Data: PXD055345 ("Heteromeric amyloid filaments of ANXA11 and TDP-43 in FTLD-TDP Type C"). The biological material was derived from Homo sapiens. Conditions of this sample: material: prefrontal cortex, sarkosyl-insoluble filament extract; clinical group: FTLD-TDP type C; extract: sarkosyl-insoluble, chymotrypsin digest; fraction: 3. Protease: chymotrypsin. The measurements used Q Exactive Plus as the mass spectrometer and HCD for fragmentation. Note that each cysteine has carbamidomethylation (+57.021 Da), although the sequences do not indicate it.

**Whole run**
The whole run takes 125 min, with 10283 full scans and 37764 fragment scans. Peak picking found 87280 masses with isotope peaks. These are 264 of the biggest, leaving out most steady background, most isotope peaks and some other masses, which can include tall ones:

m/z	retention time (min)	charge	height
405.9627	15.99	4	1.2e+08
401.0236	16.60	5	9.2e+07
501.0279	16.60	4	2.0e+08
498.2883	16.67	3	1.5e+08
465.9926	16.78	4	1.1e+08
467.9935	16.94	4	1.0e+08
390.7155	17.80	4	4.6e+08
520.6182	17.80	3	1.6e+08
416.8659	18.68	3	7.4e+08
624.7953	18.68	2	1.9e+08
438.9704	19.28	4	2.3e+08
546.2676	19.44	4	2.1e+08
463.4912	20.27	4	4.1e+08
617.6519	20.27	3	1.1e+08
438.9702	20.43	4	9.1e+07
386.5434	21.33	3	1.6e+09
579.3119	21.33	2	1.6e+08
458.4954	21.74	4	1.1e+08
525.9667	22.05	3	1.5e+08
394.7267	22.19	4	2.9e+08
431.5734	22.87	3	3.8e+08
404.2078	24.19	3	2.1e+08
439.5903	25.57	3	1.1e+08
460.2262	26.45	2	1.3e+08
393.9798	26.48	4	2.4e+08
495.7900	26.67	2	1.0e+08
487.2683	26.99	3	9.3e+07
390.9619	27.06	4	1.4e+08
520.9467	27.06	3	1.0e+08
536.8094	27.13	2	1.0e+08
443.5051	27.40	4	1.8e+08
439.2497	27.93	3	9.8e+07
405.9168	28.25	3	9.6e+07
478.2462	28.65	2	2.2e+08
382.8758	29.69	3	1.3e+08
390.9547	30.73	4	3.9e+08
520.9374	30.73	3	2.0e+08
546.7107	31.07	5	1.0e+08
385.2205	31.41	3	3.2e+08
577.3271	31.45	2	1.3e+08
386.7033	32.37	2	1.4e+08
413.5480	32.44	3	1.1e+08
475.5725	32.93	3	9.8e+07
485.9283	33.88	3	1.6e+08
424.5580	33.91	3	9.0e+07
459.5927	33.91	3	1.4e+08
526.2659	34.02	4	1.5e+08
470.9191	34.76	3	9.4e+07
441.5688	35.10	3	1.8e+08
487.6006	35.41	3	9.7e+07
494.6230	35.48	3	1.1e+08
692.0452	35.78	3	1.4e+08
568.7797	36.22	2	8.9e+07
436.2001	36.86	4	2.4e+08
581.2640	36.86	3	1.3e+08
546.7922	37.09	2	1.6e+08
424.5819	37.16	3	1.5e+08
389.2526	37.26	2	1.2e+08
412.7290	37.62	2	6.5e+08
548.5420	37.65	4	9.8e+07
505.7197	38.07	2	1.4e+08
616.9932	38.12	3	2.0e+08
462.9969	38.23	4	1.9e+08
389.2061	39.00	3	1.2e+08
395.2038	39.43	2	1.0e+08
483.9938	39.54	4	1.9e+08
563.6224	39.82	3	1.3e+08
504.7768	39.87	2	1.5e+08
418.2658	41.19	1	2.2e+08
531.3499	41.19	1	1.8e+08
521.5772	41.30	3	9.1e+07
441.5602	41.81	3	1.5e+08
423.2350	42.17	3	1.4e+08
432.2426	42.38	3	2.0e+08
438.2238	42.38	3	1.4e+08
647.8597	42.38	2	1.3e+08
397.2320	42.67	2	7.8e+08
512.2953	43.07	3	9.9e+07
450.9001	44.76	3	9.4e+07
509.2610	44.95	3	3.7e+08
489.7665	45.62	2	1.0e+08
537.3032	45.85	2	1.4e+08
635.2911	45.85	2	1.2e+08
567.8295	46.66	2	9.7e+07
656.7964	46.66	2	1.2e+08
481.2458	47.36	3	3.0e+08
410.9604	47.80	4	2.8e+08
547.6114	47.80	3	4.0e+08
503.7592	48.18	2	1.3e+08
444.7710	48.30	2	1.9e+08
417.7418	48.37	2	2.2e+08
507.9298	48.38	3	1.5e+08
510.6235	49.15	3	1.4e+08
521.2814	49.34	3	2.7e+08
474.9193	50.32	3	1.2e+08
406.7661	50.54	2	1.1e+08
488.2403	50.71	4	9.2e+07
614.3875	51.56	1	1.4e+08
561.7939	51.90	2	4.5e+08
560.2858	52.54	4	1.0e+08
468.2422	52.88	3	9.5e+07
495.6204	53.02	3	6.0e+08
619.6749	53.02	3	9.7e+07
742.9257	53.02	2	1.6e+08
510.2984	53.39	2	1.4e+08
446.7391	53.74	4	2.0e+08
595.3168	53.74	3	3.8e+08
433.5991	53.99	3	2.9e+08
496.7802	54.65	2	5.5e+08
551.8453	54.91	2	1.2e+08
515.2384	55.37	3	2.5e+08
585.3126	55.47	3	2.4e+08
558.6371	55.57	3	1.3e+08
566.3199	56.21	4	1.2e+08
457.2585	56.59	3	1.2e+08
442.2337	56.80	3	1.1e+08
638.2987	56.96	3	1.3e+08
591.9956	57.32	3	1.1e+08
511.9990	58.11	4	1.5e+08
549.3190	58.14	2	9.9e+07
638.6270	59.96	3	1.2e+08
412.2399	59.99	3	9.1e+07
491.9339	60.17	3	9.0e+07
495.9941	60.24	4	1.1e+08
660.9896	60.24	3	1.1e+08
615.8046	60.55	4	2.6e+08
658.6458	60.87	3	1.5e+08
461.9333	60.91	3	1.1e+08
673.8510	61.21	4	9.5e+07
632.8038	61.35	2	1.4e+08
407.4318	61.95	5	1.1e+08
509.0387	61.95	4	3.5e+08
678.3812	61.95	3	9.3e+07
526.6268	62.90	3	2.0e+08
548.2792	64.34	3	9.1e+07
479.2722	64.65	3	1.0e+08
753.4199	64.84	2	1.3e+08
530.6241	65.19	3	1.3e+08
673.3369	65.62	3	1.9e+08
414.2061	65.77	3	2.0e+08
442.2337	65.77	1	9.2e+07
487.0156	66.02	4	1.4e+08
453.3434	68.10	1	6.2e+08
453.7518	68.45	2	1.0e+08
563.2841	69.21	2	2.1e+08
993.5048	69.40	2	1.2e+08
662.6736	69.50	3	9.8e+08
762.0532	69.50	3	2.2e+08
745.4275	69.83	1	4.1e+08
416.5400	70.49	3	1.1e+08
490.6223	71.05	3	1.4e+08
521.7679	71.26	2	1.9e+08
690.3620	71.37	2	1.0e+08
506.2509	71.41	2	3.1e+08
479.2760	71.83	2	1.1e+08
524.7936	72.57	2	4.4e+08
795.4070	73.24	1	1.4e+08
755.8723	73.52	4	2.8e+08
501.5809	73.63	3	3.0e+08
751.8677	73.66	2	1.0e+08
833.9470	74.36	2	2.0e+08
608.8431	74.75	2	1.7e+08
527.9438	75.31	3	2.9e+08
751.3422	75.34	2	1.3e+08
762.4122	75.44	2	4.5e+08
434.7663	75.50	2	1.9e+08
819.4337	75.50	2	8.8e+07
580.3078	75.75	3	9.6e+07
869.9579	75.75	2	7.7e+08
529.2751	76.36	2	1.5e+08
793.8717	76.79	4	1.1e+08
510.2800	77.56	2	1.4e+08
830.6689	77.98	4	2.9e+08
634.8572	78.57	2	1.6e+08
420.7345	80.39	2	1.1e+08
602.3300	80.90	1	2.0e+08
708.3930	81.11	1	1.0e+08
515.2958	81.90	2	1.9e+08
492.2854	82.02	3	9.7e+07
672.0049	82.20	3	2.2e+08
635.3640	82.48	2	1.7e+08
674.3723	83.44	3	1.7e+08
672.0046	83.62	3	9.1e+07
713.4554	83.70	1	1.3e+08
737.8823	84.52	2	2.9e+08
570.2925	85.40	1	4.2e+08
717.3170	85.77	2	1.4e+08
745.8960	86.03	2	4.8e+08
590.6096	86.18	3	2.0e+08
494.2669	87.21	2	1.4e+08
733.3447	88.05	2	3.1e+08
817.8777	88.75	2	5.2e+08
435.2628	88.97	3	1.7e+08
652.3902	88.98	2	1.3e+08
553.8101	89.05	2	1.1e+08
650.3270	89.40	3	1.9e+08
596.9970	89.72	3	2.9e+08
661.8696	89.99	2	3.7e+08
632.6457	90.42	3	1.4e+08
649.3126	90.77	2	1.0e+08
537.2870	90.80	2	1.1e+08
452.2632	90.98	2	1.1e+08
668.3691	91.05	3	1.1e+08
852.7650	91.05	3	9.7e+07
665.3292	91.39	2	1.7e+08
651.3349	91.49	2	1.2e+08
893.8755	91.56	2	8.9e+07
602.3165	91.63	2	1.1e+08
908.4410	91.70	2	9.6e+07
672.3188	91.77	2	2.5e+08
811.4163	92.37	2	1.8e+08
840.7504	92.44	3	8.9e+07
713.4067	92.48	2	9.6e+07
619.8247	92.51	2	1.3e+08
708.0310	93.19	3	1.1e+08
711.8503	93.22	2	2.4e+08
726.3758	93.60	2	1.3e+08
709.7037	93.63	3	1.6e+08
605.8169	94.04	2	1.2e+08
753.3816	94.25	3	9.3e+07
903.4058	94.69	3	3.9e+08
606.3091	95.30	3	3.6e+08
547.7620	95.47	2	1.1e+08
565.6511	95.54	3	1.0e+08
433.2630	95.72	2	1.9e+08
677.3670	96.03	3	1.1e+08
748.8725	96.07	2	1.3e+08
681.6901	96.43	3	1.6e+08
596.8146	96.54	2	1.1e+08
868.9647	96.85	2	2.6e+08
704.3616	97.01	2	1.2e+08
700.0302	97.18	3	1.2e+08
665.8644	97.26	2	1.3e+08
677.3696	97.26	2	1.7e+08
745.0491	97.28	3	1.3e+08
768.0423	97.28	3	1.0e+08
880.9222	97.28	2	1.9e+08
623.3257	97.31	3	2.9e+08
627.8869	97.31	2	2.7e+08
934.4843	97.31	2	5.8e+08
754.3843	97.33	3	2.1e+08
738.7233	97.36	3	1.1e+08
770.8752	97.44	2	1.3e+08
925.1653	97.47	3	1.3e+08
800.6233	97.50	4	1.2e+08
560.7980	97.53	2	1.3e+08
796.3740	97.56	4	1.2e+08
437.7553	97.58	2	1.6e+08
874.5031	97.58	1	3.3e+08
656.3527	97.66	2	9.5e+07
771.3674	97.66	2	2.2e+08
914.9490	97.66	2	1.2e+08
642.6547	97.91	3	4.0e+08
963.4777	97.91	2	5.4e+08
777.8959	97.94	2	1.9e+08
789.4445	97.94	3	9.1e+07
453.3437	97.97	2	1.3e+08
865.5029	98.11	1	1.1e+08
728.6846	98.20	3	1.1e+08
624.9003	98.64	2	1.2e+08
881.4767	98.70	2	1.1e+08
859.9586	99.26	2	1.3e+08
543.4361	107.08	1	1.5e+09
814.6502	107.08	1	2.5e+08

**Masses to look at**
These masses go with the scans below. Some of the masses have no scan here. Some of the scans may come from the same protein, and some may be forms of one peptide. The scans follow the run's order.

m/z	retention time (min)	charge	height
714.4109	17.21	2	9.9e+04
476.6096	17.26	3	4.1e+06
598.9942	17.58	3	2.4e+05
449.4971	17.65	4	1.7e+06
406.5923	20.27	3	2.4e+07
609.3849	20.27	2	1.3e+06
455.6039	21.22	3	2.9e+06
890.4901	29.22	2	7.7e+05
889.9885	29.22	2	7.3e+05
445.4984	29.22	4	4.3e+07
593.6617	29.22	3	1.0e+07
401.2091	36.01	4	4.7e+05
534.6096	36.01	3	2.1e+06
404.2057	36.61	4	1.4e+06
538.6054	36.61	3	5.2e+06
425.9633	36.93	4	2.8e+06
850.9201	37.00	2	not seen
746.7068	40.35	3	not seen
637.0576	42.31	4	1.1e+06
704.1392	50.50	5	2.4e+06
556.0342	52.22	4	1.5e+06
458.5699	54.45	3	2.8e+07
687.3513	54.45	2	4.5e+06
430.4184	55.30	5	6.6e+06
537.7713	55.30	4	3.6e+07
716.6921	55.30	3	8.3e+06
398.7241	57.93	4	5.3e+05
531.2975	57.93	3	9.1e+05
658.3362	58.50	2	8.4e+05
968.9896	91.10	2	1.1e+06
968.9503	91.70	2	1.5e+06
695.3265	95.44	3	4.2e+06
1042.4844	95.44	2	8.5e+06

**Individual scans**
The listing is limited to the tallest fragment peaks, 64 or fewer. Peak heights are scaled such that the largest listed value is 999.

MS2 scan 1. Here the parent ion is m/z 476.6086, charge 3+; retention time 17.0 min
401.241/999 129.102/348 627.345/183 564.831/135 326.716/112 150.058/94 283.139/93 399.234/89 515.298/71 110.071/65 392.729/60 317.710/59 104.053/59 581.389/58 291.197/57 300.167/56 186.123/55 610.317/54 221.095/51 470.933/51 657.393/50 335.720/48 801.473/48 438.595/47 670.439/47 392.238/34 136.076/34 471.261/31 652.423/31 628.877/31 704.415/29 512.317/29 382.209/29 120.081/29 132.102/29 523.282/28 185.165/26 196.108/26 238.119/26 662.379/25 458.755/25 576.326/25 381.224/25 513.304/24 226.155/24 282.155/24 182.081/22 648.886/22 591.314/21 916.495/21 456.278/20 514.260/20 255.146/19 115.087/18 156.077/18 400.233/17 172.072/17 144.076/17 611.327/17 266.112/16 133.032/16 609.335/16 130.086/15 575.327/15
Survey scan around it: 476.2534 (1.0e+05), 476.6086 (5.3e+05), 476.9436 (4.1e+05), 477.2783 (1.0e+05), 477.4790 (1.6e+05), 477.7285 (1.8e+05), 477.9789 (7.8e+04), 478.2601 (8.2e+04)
Interpretation: NGKVIDPKRAKAM
Confidence: 0.99
Fragment matches:
150.058  y1
221.095  y2
576.326  y5
801.473  y7
401.241  y7^2
916.495  y8
458.755  y8^2
515.298  y9^2
564.831  y10^2
628.877  y11^2
657.393  y12^2
438.595  y12^3
172.072  b2
300.167  b3
399.234  b4
512.317  b5
627.345  b6
392.729  y7-NH3^2
282.155  b3-H2O
283.139  b3-NH3
381.224  b4-H2O
382.209  b4-NH3
609.335  b6-H2O
610.317  b6-NH3
144.076  a2
470.933  parent-NH3^3
186.123  int. GK
226.155  int. PK
456.278  int. KVID
581.389  int. PKRAK
652.423  int. PKRAKA
104.053  imm(M)

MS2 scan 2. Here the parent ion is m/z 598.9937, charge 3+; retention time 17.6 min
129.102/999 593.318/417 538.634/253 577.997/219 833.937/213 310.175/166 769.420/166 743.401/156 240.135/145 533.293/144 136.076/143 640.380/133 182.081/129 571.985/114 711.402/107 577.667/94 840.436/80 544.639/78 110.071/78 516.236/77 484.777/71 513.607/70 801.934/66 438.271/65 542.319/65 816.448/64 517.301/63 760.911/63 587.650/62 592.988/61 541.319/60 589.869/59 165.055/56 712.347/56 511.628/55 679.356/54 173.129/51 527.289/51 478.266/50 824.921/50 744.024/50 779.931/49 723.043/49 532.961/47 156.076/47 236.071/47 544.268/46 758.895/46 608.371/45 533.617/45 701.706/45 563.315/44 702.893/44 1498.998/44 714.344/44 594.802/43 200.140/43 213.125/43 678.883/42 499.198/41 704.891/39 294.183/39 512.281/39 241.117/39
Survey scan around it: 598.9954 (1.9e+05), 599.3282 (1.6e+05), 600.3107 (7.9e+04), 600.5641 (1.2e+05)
Interpretation: KEEEPVKKIM[+15.9949]EKKY
Confidence: 0.99
Fragment matches:
182.081  y1
310.175  y2
438.271  y3
714.344  y5
478.266  y7^2
542.319  y8^2
640.380  y10^2
704.891  y11^2
769.420  y12^2
833.937  y13^2
516.236  b4
712.347  b6
840.436  b7
484.777  b8^2
541.319  b9^2
679.356  b11^2
743.401  b12^2
760.911  y12-NH3^2
824.921  y13-H2O^2
240.135  b2-H2O
241.117  b2-NH3
499.198  b4-NH3
592.988  parent-H2O^3
593.318  parent-NH3^3
136.076  imm(Y)

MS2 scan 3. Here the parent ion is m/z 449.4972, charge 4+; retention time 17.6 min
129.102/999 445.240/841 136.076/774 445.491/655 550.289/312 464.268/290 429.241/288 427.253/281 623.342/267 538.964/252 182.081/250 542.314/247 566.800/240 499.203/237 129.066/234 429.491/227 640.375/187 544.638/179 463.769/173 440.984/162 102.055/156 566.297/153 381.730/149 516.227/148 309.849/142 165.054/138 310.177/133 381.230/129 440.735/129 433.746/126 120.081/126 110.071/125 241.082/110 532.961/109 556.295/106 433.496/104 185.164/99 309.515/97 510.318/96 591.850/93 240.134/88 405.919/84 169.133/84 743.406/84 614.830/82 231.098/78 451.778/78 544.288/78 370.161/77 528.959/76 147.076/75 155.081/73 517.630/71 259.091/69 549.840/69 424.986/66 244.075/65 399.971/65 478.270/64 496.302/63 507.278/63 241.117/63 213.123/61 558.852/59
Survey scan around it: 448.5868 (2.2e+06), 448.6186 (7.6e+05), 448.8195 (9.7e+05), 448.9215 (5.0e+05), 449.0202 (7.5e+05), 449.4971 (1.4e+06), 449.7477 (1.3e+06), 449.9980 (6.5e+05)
Same neutral mass as scan 2, in a different charge state and at about the same time. Shared peaks include scan 2's b4, b12^2, y1, y2, y7^2, y8^2 and y10^2.
Interpretation: KEEEPVKKIM[+15.9949]EKKY
Confidence: 0.99
Fragment matches:
182.081  y1
310.177  y2
478.270  y7^2
542.314  y8^2
591.850  y9^2
640.375  y10^2
427.253  y10^3
556.295  y13^3
516.227  b4
614.830  b10^2
743.406  b12^2
147.076  y2-NH3^2
550.289  y4-NH3
510.318  y8-CH4SO^2
240.134  b2-H2O
241.117  b2-NH3
370.161  b3-NH3
499.203  b4-NH3
433.496  parent-CH4SO^4
445.240  parent-NH3^4
102.055  imm(E)
136.076  imm(Y)
433.746  parent-CH4SO^4+i
445.491  parent-NH3^4+i

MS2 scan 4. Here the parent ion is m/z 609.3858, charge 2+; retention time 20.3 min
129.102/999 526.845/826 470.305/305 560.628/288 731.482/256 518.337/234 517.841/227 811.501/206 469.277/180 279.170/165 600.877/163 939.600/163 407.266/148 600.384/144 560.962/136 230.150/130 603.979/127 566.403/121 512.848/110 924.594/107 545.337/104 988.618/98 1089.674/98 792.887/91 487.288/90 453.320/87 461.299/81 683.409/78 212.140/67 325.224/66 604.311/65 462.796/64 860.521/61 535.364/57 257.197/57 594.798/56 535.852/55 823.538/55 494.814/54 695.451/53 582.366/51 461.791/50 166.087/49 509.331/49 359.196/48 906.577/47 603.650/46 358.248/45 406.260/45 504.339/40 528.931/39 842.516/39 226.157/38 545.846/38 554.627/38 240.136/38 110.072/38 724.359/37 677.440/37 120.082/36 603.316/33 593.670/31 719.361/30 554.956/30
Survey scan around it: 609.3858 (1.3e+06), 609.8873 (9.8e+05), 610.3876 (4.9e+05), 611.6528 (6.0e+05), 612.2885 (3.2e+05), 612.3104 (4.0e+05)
Interpretation: KTKEPVKKIF
Confidence: 0.99
Fragment matches:
166.087  y1
279.170  y2
407.266  y3
535.364  y4
731.482  y6
860.521  y7
988.618  y8
494.814  y8^2
1089.674  y9
545.337  y9^2
230.150  b2
358.248  b3
487.288  b4
683.409  b6
811.501  b7
406.260  b7^2
939.600  b8
470.305  b8^2
526.845  b9^2
518.337  y4-NH3
842.516  y7-H2O
212.140  b2-H2O
469.277  b4-H2O
461.299  b8-H2O^2
461.791  b8-NH3^2
517.841  b9-H2O^2
600.384  parent-H2O^2
600.877  parent-NH3^2
257.197  int. KK
325.224  int. PVK
359.196  int. TKE
453.320  int. PVKK
566.403  int. PVKKI
120.082  imm(F)

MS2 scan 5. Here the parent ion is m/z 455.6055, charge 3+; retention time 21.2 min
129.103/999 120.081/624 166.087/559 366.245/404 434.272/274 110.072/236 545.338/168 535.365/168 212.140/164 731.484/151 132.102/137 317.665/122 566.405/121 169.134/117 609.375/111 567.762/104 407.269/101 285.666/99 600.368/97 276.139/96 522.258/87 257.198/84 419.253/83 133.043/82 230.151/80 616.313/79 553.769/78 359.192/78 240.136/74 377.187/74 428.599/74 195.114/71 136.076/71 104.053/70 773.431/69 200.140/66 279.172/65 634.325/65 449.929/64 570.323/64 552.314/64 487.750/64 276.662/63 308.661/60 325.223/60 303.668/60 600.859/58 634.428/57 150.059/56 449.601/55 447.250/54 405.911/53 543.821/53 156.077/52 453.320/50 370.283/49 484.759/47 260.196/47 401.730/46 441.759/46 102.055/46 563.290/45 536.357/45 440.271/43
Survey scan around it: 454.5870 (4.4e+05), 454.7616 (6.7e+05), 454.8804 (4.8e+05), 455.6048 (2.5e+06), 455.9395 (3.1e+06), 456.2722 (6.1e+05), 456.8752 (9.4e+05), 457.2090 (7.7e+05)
Against scan 4, the neutral mass is about 147.04 Da heavier. The peaks in common include scan 4's y1, y2, y3, y4, y6 and y9^2. Moved by the same mass, divided by the ion's charge: that scan's b2 to 377.187 (b3 here), b4 to 634.325 (b5 here), b8^2 to 543.821 (b9^2 here), b9^2 to 600.368 (b10^2 here).
Interpretation: M[+15.9949]KTKEPVKKIF
Confidence: 0.99
Fragment matches:
166.087  y1
279.172  y2
407.269  y3
535.365  y4
634.428  y5
731.484  y6
366.245  y6^2
545.338  y9^2
276.139  b2
377.187  b3
634.325  b5
317.665  b5^2
543.821  b9^2
600.368  b10^2
212.140  b2-CH4SO
570.323  b5-CH4SO
616.313  b5-H2O
308.661  b5-H2O^2
434.272  parent-CH4SO^3
449.601  parent-H2O^3
449.929  parent-NH3^3
230.151  int. KT
257.198  int. KK
325.223  int. PVK
359.192  int. TKE
370.283  int. KKI
453.320  int. PVKK
566.405  int. PVKKI
102.055  imm(E)
104.053  imm(M)
120.081  imm(F)

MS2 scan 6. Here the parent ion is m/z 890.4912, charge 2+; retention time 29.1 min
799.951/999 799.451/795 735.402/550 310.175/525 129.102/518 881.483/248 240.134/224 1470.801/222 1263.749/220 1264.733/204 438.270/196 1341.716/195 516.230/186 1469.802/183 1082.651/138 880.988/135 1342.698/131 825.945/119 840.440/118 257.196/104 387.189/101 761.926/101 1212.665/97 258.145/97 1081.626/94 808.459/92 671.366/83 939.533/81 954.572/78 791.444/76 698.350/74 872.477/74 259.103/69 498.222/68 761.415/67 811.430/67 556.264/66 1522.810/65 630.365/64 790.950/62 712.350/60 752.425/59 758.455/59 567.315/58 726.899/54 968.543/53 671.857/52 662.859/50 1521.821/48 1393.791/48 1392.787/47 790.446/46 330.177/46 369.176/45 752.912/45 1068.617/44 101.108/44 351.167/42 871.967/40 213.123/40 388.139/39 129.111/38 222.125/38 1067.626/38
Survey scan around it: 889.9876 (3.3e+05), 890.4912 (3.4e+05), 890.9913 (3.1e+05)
Interpretation: KEEEPVKKIMEKKY as its M+1 isotope
Confidence: 0.99
Fragment matches:
310.175  y2
438.270  y3
567.315  y4
698.350  y5
811.430  y6
939.533  y7
1067.626  y8
1263.749  y10
1392.787  y11
1521.821  y12
761.415  y12^2
825.945  y13^2
258.145  b2
387.189  b3
516.230  b4
712.350  b6
840.440  b7
968.543  b8
1081.626  b9
1212.665  b10
1341.716  b11
671.366  b11^2
1469.802  b12
735.402  b12^2
799.451  b13^2
752.425  y12-H2O^2
752.912  y12-NH3^2
240.134  b2-H2O
369.176  b3-H2O
498.222  b4-H2O
726.899  b12-NH3^2
790.446  b13-H2O^2
790.950  b13-NH3^2
101.108  a1
880.988  parent-H2O^2
881.483  parent-NH3^2
257.196  int. KK
799.951  b13^2+i
1393.791  y11+i
1470.801  b12+i

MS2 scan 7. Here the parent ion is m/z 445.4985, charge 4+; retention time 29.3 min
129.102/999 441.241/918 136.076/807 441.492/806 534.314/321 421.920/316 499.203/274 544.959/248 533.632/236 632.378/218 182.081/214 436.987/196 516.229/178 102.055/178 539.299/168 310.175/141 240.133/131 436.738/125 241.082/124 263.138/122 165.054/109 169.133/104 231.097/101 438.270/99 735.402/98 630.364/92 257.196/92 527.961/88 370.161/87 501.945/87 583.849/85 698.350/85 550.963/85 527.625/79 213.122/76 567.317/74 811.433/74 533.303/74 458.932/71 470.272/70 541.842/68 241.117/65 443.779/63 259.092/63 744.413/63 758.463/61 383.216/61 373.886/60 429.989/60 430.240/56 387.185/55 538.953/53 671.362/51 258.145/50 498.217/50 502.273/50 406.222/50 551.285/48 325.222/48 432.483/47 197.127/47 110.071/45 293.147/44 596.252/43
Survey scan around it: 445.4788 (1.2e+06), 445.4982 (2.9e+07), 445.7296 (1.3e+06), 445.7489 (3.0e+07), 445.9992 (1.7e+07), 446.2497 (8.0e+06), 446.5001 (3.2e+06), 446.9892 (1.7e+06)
Relative to scan 2, the neutral mass is about 15.99 Da lighter. The peaks in common include scan 2's b4, y1, y2 and y3. Shifted by that mass, divided by the ion's charge: scan 2's b11^2 to 671.362, b12^2 to 735.402, y5 to 698.350, y7^2 to 470.272, y8^2 to 534.314.
Interpretation: KEEEPVKKIMEKKY
Confidence: 0.99
Fragment matches:
182.081  y1
310.175  y2
438.270  y3
567.317  y4
698.350  y5
811.433  y6
406.222  y6^2
470.272  y7^2
534.314  y8^2
583.849  y9^2
632.378  y10^2
421.920  y10^3
550.963  y13^3
258.145  b2
387.185  b3
516.229  b4
671.362  b11^2
735.402  b12^2
533.303  b13^3
293.147  y2-NH3
240.133  b2-H2O
241.117  b2-NH3
370.161  b3-NH3
498.217  b4-H2O
499.203  b4-NH3
596.252  b5-NH3
441.241  parent-NH3^4
169.133  int. PV-CO
197.127  int. PV
231.097  int. EE-CO
241.082  int. EE-H2O
257.196  int. KK
259.092  int. EE
325.222  int. PVK
102.055  imm(E)
136.076  imm(Y)
441.492  parent-NH3^4+i

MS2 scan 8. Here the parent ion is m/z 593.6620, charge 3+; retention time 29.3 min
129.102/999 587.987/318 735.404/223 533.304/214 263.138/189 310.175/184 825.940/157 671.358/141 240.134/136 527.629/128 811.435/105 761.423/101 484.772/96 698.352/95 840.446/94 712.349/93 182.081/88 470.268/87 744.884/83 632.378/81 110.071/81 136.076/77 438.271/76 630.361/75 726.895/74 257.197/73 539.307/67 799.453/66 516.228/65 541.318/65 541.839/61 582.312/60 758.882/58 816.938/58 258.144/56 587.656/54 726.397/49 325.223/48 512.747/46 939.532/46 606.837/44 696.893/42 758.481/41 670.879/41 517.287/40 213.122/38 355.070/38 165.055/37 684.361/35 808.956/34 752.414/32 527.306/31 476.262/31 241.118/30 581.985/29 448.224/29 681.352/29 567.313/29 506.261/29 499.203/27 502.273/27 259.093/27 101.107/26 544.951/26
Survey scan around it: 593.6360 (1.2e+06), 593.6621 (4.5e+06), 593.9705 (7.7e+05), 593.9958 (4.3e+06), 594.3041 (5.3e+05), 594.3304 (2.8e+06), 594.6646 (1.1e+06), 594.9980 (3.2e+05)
Same neutral mass as scan 7, at another charge and at about the same time. Recurring here: scan 7's y1, y2, y3, y4, y5, y6, y7^2 and y10^2.
Interpretation: KEEEPVKKIMEKKY
Confidence: 0.99
Fragment matches:
182.081  y1
310.175  y2
438.271  y3
567.313  y4
698.352  y5
811.435  y6
939.532  y7
470.268  y7^2
632.378  y10^2
696.893  y11^2
761.423  y12^2
825.940  y13^2
258.144  b2
516.228  b4
712.349  b6
840.446  b7
484.772  b8^2
541.318  b9^2
606.837  b10^2
671.358  b11^2
735.404  b12^2
799.453  b13^2
752.414  y12-H2O^2
816.938  y13-H2O^2
240.134  b2-H2O
241.118  b2-NH3
499.203  b4-NH3
476.262  b8-NH3^2
726.397  b12-H2O^2
726.895  b12-NH3^2
101.107  a1
587.656  parent-H2O^3
587.987  parent-NH3^3
257.197  int. KK
259.093  int. EE
325.223  int. PVK
502.273  int. KIME
136.076  imm(Y)

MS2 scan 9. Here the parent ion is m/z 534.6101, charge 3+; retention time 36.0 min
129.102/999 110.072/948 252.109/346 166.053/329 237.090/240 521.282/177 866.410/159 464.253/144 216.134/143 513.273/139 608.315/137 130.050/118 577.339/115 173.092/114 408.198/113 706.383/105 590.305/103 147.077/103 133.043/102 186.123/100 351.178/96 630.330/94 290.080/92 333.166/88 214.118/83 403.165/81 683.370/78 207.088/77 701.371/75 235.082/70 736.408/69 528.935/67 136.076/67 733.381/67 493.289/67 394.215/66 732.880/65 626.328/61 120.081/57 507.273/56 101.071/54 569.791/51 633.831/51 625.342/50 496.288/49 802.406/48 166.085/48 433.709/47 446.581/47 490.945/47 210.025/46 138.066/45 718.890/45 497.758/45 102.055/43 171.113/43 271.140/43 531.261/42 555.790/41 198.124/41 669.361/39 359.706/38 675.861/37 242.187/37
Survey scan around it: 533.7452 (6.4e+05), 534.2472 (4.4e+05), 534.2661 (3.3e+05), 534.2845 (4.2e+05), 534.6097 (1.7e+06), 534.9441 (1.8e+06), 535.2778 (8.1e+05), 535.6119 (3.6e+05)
Interpretation: HNVGLSKCEIKVAM[+15.9949]
Confidence: 0.99
Fragment matches:
166.053  y1
237.090  y2
464.253  y4
577.339  y5
706.383  y6
866.410  y7
433.709  y7^2
497.758  y8^2
626.328  y11^2
675.861  y12^2
732.880  y13^2
252.109  b2
351.178  b3
408.198  b4
521.282  b5
608.315  b6
736.408  b7
569.791  b10^2
633.831  b11^2
683.370  b12^2
718.890  b13^2
173.092  y2-CH4SO
235.082  b2-NH3
333.166  b3-H2O
590.305  b6-H2O
359.706  b7-H2O^2
493.289  a5
528.935  parent-NH3^3
171.113  int. GL
186.123  int. NV-CO
198.124  int. SK-H2O
214.118  int. NV
216.134  int. SK
242.187  int. IK
271.140  int. NVG
290.080  int. CE
403.165  int. CEI
531.261  int. KCEI
102.055  imm(E)
110.072  imm(H)
133.043  imm(C(cam))
733.381  y13^2+i

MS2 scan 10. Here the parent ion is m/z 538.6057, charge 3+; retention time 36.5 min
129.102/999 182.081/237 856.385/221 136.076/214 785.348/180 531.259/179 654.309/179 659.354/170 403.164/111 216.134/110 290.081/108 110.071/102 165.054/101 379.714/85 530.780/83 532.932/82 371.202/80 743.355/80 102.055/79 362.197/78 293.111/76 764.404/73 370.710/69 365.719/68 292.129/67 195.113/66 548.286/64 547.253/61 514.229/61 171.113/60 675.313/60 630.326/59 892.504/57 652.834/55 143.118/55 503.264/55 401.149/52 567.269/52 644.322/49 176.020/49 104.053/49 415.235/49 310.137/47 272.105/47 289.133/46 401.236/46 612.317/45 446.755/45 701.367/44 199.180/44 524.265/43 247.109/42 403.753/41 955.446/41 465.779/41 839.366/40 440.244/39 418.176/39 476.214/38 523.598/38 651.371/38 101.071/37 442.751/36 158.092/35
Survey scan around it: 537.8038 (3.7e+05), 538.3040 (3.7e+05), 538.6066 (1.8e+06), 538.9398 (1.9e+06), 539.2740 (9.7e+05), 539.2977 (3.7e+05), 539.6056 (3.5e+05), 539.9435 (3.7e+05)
Interpretation: KCEIKVAMSKEQY
Confidence: 0.99
Fragment matches:
182.081  y1
310.137  y2
567.269  y4
654.309  y5
785.348  y6
856.385  y7
955.446  y8
743.355  y12^2
289.133  b2
418.176  b3
531.259  b4
659.354  b5
379.714  b6^2
415.235  b7^2
524.265  b9^2
652.834  b11^2
292.129  y2-H2O
293.111  y2-NH3
839.366  y7-NH3
272.105  b2-NH3
401.149  b3-NH3
514.229  b4-NH3
370.710  b6-H2O^2
371.202  b6-NH3^2
644.322  b11-NH3^2
503.264  a4
532.932  parent-NH3^3
143.118  int. VA-CO
171.113  int. VA
216.134  int. SK
290.081  int. CE
403.164  int. CEI
476.214  int. MSKE
101.071  imm(Q)
102.055  imm(E)
104.053  imm(M)
136.076  imm(Y)

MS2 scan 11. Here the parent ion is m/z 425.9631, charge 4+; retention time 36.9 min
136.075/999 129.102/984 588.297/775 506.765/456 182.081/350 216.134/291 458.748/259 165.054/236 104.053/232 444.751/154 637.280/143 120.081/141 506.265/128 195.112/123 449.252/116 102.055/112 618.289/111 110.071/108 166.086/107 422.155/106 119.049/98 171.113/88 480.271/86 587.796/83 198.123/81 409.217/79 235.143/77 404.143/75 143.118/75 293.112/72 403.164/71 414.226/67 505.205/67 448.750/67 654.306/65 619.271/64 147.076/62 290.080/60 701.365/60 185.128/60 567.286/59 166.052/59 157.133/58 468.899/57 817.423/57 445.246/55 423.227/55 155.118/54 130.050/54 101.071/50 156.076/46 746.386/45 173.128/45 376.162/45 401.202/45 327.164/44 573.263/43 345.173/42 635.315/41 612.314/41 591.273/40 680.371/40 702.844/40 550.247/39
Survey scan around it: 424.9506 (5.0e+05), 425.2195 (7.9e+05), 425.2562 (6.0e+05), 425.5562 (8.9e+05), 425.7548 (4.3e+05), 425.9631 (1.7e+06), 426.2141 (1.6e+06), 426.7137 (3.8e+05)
Relative to scan 10, this peptide measures about 87.03 Da heavier. The peaks in common include scan 10's y1 and y5. Moved by the same mass, divided by the ion's charge: that scan's b2 to 376.162 (b3 here), b3 to 505.205 (b4 here), b4 to 618.289 (b5 here), b5 to 746.386 (b6 here), b6^2 to 423.227 (b7^2 here).
Interpretation: SKCEIKVAMSKEQY
Confidence: 0.99
Fragment matches:
182.081  y1
654.306  y5
216.134  b2
376.162  b3
505.205  b4
618.289  b5
746.386  b6
423.227  b7^2
458.748  b8^2
293.112  y2-NH3
422.155  y3-NH3
550.247  y4-NH3
637.280  y5-NH3
198.123  b2-H2O
414.226  b7-H2O^2
327.164  int. SKE-H2O
345.173  int. SKE
403.164  int. CEI
101.071  imm(Q)
102.055  imm(E)
104.053  imm(M)
136.075  imm(Y)

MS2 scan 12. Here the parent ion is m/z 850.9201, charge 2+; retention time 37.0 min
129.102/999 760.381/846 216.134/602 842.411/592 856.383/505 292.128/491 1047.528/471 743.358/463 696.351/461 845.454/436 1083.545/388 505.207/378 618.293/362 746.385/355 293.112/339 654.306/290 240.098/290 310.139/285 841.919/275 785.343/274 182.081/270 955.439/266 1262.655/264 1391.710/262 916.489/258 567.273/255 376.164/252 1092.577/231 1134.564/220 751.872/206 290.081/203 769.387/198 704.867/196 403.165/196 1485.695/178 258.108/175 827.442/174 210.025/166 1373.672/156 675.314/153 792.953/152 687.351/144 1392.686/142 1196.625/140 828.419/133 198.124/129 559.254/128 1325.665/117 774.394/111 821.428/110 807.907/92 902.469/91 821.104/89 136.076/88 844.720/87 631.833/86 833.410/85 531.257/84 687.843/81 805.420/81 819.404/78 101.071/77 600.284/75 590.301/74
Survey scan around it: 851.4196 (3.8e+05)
The same neutral mass as scan 11, at another charge and at about the same time. Shared peaks include that scan's b2, b3, b4, b5, b6, y1 and y5.
Interpretation: SKCEIKVAMSKEQY
Confidence: 0.99
Fragment matches:
182.081  y1
310.139  y2
567.273  y4
654.306  y5
785.343  y6
856.383  y7
955.439  y8
1083.545  y9
1196.625  y10
1325.665  y11
1485.695  y12
743.358  y12^2
216.134  b2
376.164  b3
505.207  b4
618.293  b5
746.385  b6
845.454  b7
916.489  b8
1047.528  b9
1134.564  b10
1262.655  b11
631.833  b11^2
1391.710  b12
696.351  b12^2
760.381  b13^2
292.128  y2-H2O
293.112  y2-NH3
590.301  y10-NH3^2
198.124  b2-H2O
600.284  b5-H2O
827.442  b7-H2O
828.419  b7-NH3
1373.672  b12-H2O
687.351  b12-H2O^2
687.843  b12-NH3^2
751.872  b13-NH3^2
841.919  parent-H2O^2
842.411  parent-NH3^2
240.098  int. EQ-H2O
258.108  int. EQ
290.081  int. CE
403.165  int. CEI
531.257  int. KCEI
101.071  imm(Q)
136.076  imm(Y)

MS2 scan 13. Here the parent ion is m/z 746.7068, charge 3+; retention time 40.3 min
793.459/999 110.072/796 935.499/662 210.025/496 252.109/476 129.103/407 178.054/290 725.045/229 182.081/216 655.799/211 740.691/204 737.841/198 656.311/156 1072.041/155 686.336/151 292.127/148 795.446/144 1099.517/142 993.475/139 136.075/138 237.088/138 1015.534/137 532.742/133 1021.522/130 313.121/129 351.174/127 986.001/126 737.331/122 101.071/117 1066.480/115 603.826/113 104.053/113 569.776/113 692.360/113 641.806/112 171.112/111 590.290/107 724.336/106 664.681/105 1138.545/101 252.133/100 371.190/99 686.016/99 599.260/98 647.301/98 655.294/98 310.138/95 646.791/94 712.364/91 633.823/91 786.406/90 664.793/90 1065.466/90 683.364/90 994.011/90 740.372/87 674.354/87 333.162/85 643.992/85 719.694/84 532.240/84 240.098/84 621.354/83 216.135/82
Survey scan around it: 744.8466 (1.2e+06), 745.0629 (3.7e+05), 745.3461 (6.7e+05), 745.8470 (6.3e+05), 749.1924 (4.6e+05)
Interpretation: HNVGLSKCEIKVAM[+15.9949]SKEQY as its M+1 isotope
Confidence: 0.90
Fragment matches:
182.081  y1
310.138  y2
1099.517  y9
252.109  b2
351.174  b3
1138.545  b10
569.776  b10^2
633.823  b11^2
683.364  b12^2
292.127  y2-H2O
333.162  b3-H2O
252.133  b5-H2O^2
590.290  b6-H2O
674.354  b12-H2O^2
740.372  parent-H2O^3
740.691  parent-NH3^3
101.071  imm(Q)
104.053  imm(M)
110.072  imm(H)
136.075  imm(Y)

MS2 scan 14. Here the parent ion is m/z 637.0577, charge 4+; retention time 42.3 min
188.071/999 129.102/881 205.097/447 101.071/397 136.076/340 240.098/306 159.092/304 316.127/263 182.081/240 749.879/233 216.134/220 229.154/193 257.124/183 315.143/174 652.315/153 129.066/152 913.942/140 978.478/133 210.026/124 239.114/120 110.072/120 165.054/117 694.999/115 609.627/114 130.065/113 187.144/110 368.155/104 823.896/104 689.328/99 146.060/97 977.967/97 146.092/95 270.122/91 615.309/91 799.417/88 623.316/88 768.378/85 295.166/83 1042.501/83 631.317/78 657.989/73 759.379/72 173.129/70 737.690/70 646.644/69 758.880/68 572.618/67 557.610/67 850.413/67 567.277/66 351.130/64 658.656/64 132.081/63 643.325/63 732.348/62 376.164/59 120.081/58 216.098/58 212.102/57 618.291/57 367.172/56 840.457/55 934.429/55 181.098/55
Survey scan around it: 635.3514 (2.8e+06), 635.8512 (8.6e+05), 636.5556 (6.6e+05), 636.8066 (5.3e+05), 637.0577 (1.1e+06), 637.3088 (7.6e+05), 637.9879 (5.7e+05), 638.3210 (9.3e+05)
Interpretation: SKCEIKVAM[+15.9949]SKEQYQQQQQW as its M+2 isotope
Confidence: 0.90
Fragment matches:
205.097  y1
216.134  b2
376.164  b3
618.291  b5
768.378  b13^2
913.942  b15^2
609.627  b15^3
977.967  b16^2
652.315  b16^3
694.999  b17^3
737.690  b18^3
315.143  y2-H2O
316.127  y2-NH3
567.277  b10-NH3^2
631.317  b11-NH3^2
759.379  b13-H2O^2
101.071  imm(Q)
136.076  imm(Y)
159.092  imm(W)

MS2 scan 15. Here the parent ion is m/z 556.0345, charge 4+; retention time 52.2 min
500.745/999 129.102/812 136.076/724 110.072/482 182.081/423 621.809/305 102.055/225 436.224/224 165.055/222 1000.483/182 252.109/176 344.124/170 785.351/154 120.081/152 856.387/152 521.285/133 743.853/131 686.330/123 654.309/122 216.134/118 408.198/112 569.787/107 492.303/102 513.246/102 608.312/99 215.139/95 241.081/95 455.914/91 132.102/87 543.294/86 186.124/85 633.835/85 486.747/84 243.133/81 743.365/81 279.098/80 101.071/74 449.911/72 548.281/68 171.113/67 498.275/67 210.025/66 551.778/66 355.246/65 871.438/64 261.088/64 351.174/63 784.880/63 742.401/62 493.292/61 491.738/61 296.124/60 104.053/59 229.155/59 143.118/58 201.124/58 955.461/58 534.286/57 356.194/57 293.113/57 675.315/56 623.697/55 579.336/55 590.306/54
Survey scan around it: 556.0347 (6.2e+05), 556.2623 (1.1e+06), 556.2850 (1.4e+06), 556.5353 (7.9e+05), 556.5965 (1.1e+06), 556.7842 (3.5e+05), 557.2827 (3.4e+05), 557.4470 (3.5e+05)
Relative to scan 12, the neutral mass is about 520.28 Da heavier. Shared peaks include scan 12's y1, y5, y6, y7, y8 and y12^2.
Interpretation: HNVGLSKCEIKVAMSKEQY
Confidence: 0.99
Fragment matches:
182.081  y1
654.309  y5
785.351  y6
856.387  y7
955.461  y8
743.365  y12^2
252.109  b2
351.174  b3
408.198  b4
521.285  b5
608.312  b6
513.246  b9^2
569.787  b10^2
633.835  b11^2
455.914  b12^3
293.113  y2-NH3
590.306  b6-H2O
551.778  parent-NH3^4
101.071  imm(Q)
102.055  imm(E)
104.053  imm(M)
110.072  imm(H)
136.076  imm(Y)

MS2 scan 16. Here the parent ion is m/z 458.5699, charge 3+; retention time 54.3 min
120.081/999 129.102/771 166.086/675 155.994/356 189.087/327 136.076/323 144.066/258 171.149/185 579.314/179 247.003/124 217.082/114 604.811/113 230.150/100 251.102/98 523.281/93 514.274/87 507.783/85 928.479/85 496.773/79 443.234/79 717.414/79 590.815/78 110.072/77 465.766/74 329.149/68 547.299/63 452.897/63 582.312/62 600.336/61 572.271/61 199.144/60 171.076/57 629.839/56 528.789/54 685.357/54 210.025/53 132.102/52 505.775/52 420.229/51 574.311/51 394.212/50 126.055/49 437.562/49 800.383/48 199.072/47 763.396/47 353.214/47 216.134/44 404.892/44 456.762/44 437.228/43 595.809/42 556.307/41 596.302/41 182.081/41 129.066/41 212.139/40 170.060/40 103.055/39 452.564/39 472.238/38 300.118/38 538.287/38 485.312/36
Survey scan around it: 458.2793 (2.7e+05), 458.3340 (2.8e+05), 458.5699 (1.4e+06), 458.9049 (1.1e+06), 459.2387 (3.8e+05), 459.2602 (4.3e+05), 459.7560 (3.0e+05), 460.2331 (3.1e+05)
Interpretation: DTTKKDLKDYF
Confidence: 0.99
Fragment matches:
166.086  y1
329.149  y2
572.271  y4
685.357  y5
800.383  y6
928.479  y7
528.789  y8^2
579.314  y9^2
629.839  y10^2
420.229  y10^3
217.082  b2
465.766  b8^2
523.281  b9^2
604.811  b10^2
199.072  b2-H2O
300.118  b3-H2O
556.307  b5-H2O
456.762  b8-H2O^2
514.274  b9-H2O^2
595.809  b10-H2O^2
596.302  b10-NH3^2
189.087  a2
452.564  parent-H2O^3
452.897  parent-NH3^3
212.139  int. TK-H2O
230.150  int. TK
472.238  int. DLKD
485.312  int. KKDL
120.081  imm(F)
136.076  imm(Y)

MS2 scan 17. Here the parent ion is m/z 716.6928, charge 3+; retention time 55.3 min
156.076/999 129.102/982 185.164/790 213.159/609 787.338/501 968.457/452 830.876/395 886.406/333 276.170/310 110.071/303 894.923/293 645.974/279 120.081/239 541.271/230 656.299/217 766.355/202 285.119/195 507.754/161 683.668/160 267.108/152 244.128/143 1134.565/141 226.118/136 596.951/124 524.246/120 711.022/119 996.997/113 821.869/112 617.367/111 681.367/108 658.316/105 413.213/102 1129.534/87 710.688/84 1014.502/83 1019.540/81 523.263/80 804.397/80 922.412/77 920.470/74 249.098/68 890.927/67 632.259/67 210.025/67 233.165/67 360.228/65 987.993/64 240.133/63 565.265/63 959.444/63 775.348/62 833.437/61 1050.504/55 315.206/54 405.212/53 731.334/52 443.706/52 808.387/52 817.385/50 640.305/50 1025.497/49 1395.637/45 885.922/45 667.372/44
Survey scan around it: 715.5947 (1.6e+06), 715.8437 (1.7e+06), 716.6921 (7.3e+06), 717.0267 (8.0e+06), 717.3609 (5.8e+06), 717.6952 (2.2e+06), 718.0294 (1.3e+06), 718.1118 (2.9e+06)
Interpretation: VLFKESESVDKVMDQKEH
Confidence: 0.99
Fragment matches:
156.076  y1
285.119  y2
413.213  y3
541.271  y4
656.299  y5
787.338  y6
886.406  y7
443.706  y7^2
1014.502  y8
507.754  y8^2
1129.534  y9
565.265  y9^2
658.316  y11^2
766.355  y13^2
830.876  y14^2
894.923  y15^2
596.951  y15^3
968.457  y16^2
645.974  y16^3
683.668  y17^3
213.159  b2
360.228  b3
617.367  b5
833.437  b7
920.470  b8
1019.540  b9
1134.565  b10
681.367  b12^2
804.397  b14^2
996.997  b17^2
267.108  y2-H2O
523.263  y4-H2O
524.246  y4-NH3
821.869  y14-H2O^2
885.922  y15-H2O^2
959.444  y16-H2O^2
987.993  b17-H2O^2
185.164  a2
710.688  parent-H2O^3
711.022  parent-NH3^3
244.128  int. DK
276.170  int. FK
405.212  int. FKE
110.071  imm(H)
120.081  imm(F)

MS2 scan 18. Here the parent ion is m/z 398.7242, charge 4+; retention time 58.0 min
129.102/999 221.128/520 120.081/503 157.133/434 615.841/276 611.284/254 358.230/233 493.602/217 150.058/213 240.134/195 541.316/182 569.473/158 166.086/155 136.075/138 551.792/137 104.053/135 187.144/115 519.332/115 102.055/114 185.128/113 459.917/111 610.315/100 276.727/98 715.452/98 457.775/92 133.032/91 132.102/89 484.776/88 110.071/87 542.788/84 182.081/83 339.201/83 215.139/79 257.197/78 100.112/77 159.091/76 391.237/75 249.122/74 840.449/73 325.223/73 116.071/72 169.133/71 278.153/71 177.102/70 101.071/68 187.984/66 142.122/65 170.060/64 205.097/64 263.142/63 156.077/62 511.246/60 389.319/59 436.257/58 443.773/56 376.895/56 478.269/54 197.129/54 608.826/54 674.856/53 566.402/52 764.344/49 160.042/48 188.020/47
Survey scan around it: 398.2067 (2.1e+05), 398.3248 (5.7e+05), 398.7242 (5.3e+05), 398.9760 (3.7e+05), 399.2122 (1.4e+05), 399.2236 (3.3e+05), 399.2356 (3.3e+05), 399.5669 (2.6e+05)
Interpretation: ITFKEEEPVKKIM
Confidence: 0.99
Fragment matches:
150.058  y1
263.142  y2
391.237  y3
519.332  y4
715.452  y6
358.230  y6^2
551.792  y9^2
615.841  y10^2
459.917  y11^3
493.602  y12^3
215.139  b2
478.269  y8-H2O^2
542.788  y9-H2O^2
197.129  b2-H2O
187.144  a2
325.223  int. PVK
566.402  int. PVKKI
102.055  imm(E)
104.053  imm(M)
120.081  imm(F)

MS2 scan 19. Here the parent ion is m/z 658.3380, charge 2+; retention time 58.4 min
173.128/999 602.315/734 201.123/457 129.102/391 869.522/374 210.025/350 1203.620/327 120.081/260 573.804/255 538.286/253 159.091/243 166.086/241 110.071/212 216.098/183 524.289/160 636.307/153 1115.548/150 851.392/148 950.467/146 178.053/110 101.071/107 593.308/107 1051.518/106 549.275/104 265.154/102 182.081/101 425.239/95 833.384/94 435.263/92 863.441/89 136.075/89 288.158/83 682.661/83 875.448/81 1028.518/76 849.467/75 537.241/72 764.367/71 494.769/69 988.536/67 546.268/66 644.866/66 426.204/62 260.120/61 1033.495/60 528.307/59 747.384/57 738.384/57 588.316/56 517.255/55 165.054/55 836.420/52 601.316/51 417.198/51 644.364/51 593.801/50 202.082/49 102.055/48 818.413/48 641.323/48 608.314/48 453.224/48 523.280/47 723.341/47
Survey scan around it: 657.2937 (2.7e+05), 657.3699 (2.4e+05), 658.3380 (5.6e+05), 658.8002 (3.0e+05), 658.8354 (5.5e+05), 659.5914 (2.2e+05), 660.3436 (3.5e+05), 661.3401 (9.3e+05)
Interpretation: TVSPNTHVSQVF
Confidence: 0.90
Fragment matches:
166.086  y1
265.154  y2
1028.518  y9
1115.548  y10
201.123  b2
288.158  b3
836.420  b8
1051.518  b10
549.275  y10-H2O^2
818.413  b8-H2O
453.224  b9-H2O^2
1033.495  b10-H2O
517.255  b10-H2O^2
173.128  a2
636.307  int. PNTHVS
101.071  imm(Q)
110.071  imm(H)
120.081  imm(F)

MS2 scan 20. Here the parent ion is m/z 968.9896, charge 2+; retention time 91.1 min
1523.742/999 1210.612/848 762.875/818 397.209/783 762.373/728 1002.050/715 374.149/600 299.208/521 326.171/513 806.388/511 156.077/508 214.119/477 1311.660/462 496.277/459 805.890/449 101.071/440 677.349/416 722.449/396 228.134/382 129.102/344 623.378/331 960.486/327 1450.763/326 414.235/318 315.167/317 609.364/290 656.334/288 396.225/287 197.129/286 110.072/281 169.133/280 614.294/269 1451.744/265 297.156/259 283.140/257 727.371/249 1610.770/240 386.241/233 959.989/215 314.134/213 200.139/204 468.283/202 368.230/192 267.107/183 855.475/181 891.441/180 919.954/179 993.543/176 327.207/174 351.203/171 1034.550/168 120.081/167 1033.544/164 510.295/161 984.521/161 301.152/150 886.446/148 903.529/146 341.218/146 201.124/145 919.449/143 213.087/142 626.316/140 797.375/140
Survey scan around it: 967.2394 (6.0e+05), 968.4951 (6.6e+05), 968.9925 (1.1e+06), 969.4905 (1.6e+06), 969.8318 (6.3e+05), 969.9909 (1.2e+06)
Interpretation: VGGLSPDTPEEKIREYF
Confidence: 0.99
Fragment matches:
614.294  y4
855.475  y6
984.521  y7
1311.660  y10
656.334  y10^2
1523.742  y12
762.373  y12^2
1610.770  y13
805.890  y13^2
919.449  y16^2
214.119  b3
327.207  b4
414.235  b5
626.316  b7
727.371  b8
1210.612  b12
886.446  b16^2
797.375  y13-NH3^2
396.225  b5-H2O
129.102  a2
299.208  a4
386.241  a5
959.989  parent-H2O^2
960.486  parent-NH3^2
228.134  int. GGL
314.134  int. PDT
315.167  int. GGLS
120.081  imm(F)
762.875  y12^2+i
806.388  y13^2+i
919.954  y16^2+i

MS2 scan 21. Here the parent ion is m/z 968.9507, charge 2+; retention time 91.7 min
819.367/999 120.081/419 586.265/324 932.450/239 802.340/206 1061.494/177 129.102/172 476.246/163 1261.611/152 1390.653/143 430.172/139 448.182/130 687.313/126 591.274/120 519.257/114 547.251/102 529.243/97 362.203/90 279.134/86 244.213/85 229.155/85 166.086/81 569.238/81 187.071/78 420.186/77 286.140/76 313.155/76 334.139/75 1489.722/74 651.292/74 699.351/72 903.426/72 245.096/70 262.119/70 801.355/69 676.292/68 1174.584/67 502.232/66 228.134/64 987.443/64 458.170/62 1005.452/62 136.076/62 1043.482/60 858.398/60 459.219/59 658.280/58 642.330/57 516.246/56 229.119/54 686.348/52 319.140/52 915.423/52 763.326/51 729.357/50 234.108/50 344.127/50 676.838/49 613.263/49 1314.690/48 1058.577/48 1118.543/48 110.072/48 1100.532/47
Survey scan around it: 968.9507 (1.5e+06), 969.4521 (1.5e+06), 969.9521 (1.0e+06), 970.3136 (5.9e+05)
Interpretation: GGFGEVESIELPMDNKTN
Confidence: 0.99
Fragment matches:
234.108  y2
362.203  y3
476.246  y4
591.274  y5
819.367  y7
932.450  y8
1061.494  y9
1174.584  y10
1261.611  y11
1390.653  y12
1489.722  y13
262.119  b3
319.140  b4
448.182  b5
547.251  b6
676.292  b7
763.326  b8
1005.452  b10
1118.543  b11
459.219  y4-NH3
801.355  y7-H2O
802.340  y7-NH3
915.423  y8-NH3
1043.482  y9-H2O
687.313  y12-NH3^2
430.172  b5-H2O
529.243  b6-H2O
658.280  b7-H2O
858.398  b9-H2O
987.443  b10-H2O
1100.532  b11-H2O
420.186  a5
519.257  a6
187.071  int. GE
229.119  int. EV
286.140  int. GEV
334.139  int. FGE
344.127  int. PMD
458.170  int. PMDN
586.265  int. PMDNK
120.081  imm(F)

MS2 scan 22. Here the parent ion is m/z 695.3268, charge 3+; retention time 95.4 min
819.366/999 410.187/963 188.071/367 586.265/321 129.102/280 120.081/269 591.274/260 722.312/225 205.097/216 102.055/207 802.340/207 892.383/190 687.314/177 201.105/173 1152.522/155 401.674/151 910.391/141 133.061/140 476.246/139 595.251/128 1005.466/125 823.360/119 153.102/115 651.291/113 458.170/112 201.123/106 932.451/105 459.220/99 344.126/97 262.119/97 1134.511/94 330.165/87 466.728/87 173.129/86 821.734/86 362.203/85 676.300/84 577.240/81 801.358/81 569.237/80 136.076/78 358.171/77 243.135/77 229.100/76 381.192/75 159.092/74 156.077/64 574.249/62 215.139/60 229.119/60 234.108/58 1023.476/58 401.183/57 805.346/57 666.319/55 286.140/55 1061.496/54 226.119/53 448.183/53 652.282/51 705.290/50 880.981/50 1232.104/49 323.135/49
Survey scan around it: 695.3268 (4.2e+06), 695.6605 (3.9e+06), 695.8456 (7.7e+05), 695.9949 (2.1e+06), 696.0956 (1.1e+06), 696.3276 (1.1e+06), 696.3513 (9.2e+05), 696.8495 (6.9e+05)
Compared with scan 21, the neutral mass is about 147.07 Da heavier. The peaks in common include that scan's y2, y3, y4, y5, y7, y8 and y9. Shifted by that mass: that scan's b5 to 595.251 (b6 here), b7 to 823.360 (b8 here), b8 to 910.391 (b9 here), b10 to 1152.522 (b11 here).
Interpretation: FGGFGEVESIELPMDNKTN
Confidence: 0.99
Fragment matches:
133.061  y1
234.108  y2
362.203  y3
476.246  y4
591.274  y5
722.312  y6
819.366  y7
410.187  y7^2
932.451  y8
466.728  y8^2
1061.496  y9
205.097  b2
262.119  b3
595.251  b6
823.360  b8
910.391  b9
1023.476  b10
1152.522  b11
459.220  y4-NH3
574.249  y5-NH3
705.290  y6-NH3
801.358  y7-H2O
802.340  y7-NH3
401.183  y7-H2O^2
401.674  y7-NH3^2
687.314  y12-NH3^2
577.240  b6-H2O
805.346  b8-H2O
892.383  b9-H2O
1005.466  b10-H2O
1134.511  b11-H2O
173.129  int. SI-CO
201.105  int. PM-CO
201.123  int. SI
215.139  int. IE-CO
229.100  int. PM
229.119  int. EV
243.135  int. IE
286.140  int. GEV
330.165  int. ESI
344.126  int. PMD
358.171  int. DNK
458.170  int. PMDN
586.265  int. PMDNK
102.055  imm(E)
120.081  imm(F)

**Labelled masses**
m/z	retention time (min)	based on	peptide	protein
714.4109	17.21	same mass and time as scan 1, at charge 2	NGKVIDPKRAKAM	HNRNPD
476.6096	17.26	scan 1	NGKVIDPKRAKAM	HNRNPD
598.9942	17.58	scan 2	KEEEPVKKIM[+15.9949]EKKY	HNRNPD
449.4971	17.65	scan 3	KEEEPVKKIM[+15.9949]EKKY	HNRNPD
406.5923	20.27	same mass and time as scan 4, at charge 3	KTKEPVKKIF	HNRNPD
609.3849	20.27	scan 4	KTKEPVKKIF	HNRNPD
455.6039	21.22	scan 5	M[+15.9949]KTKEPVKKIF	HNRNPD
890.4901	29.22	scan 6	KEEEPVKKIMEKKY as its M+1 isotope	HNRNPD
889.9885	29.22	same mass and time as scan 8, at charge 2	KEEEPVKKIMEKKY	HNRNPD
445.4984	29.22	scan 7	KEEEPVKKIMEKKY	HNRNPD
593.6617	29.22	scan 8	KEEEPVKKIMEKKY	HNRNPD
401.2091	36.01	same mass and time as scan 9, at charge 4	HNVGLSKCEIKVAM[+15.9949]	HNRNPD
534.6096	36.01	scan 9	HNVGLSKCEIKVAM[+15.9949]	HNRNPD
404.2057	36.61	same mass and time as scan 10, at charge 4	KCEIKVAMSKEQY	HNRNPD
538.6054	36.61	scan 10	KCEIKVAMSKEQY	HNRNPD
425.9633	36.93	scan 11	SKCEIKVAMSKEQY	HNRNPD
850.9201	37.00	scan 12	SKCEIKVAMSKEQY	HNRNPD
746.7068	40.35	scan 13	HNVGLSKCEIKVAM[+15.9949]SKEQY as its M+1 isotope	HNRNPD
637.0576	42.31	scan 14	SKCEIKVAM[+15.9949]SKEQYQQQQQW as its M+2 isotope	HNRNPD
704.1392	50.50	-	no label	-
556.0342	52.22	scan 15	HNVGLSKCEIKVAMSKEQY	HNRNPD
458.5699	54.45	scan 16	DTTKKDLKDYF	HNRNPD
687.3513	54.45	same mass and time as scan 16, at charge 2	DTTKKDLKDYF	HNRNPD
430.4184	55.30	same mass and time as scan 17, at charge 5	VLFKESESVDKVMDQKEH	HNRNPD
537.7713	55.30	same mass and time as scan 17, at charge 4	VLFKESESVDKVMDQKEH	HNRNPD
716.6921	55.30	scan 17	VLFKESESVDKVMDQKEH	HNRNPD
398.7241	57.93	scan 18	ITFKEEEPVKKIM	HNRNPD
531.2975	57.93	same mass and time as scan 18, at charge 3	ITFKEEEPVKKIM	HNRNPD
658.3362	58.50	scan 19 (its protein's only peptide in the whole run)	TVSPNTHVSQVF	CLCN6 (rests on one peptide)
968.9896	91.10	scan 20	VGGLSPDTPEEKIREYF	HNRNPD
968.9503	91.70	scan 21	GGFGEVESIELPMDNKTN	HNRNPD
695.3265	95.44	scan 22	FGGFGEVESIELPMDNKTN	HNRNPD
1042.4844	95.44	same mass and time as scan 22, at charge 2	FGGFGEVESIELPMDNKTN	HNRNPD

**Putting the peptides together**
- Scans 1, 2, 3, 4, 5, 6, 7, 8, 9, 10, 11, 12, 13, 14, 15, 16, 17, 18, 20, 21 and 22: 15 peptides of Heterogeneous nuclear ribonucleoprotein D0 (HNRNPD, Q14103). These scans cover residues 107-117, 143-160, 163-220 and 228-269 of its 355 residues.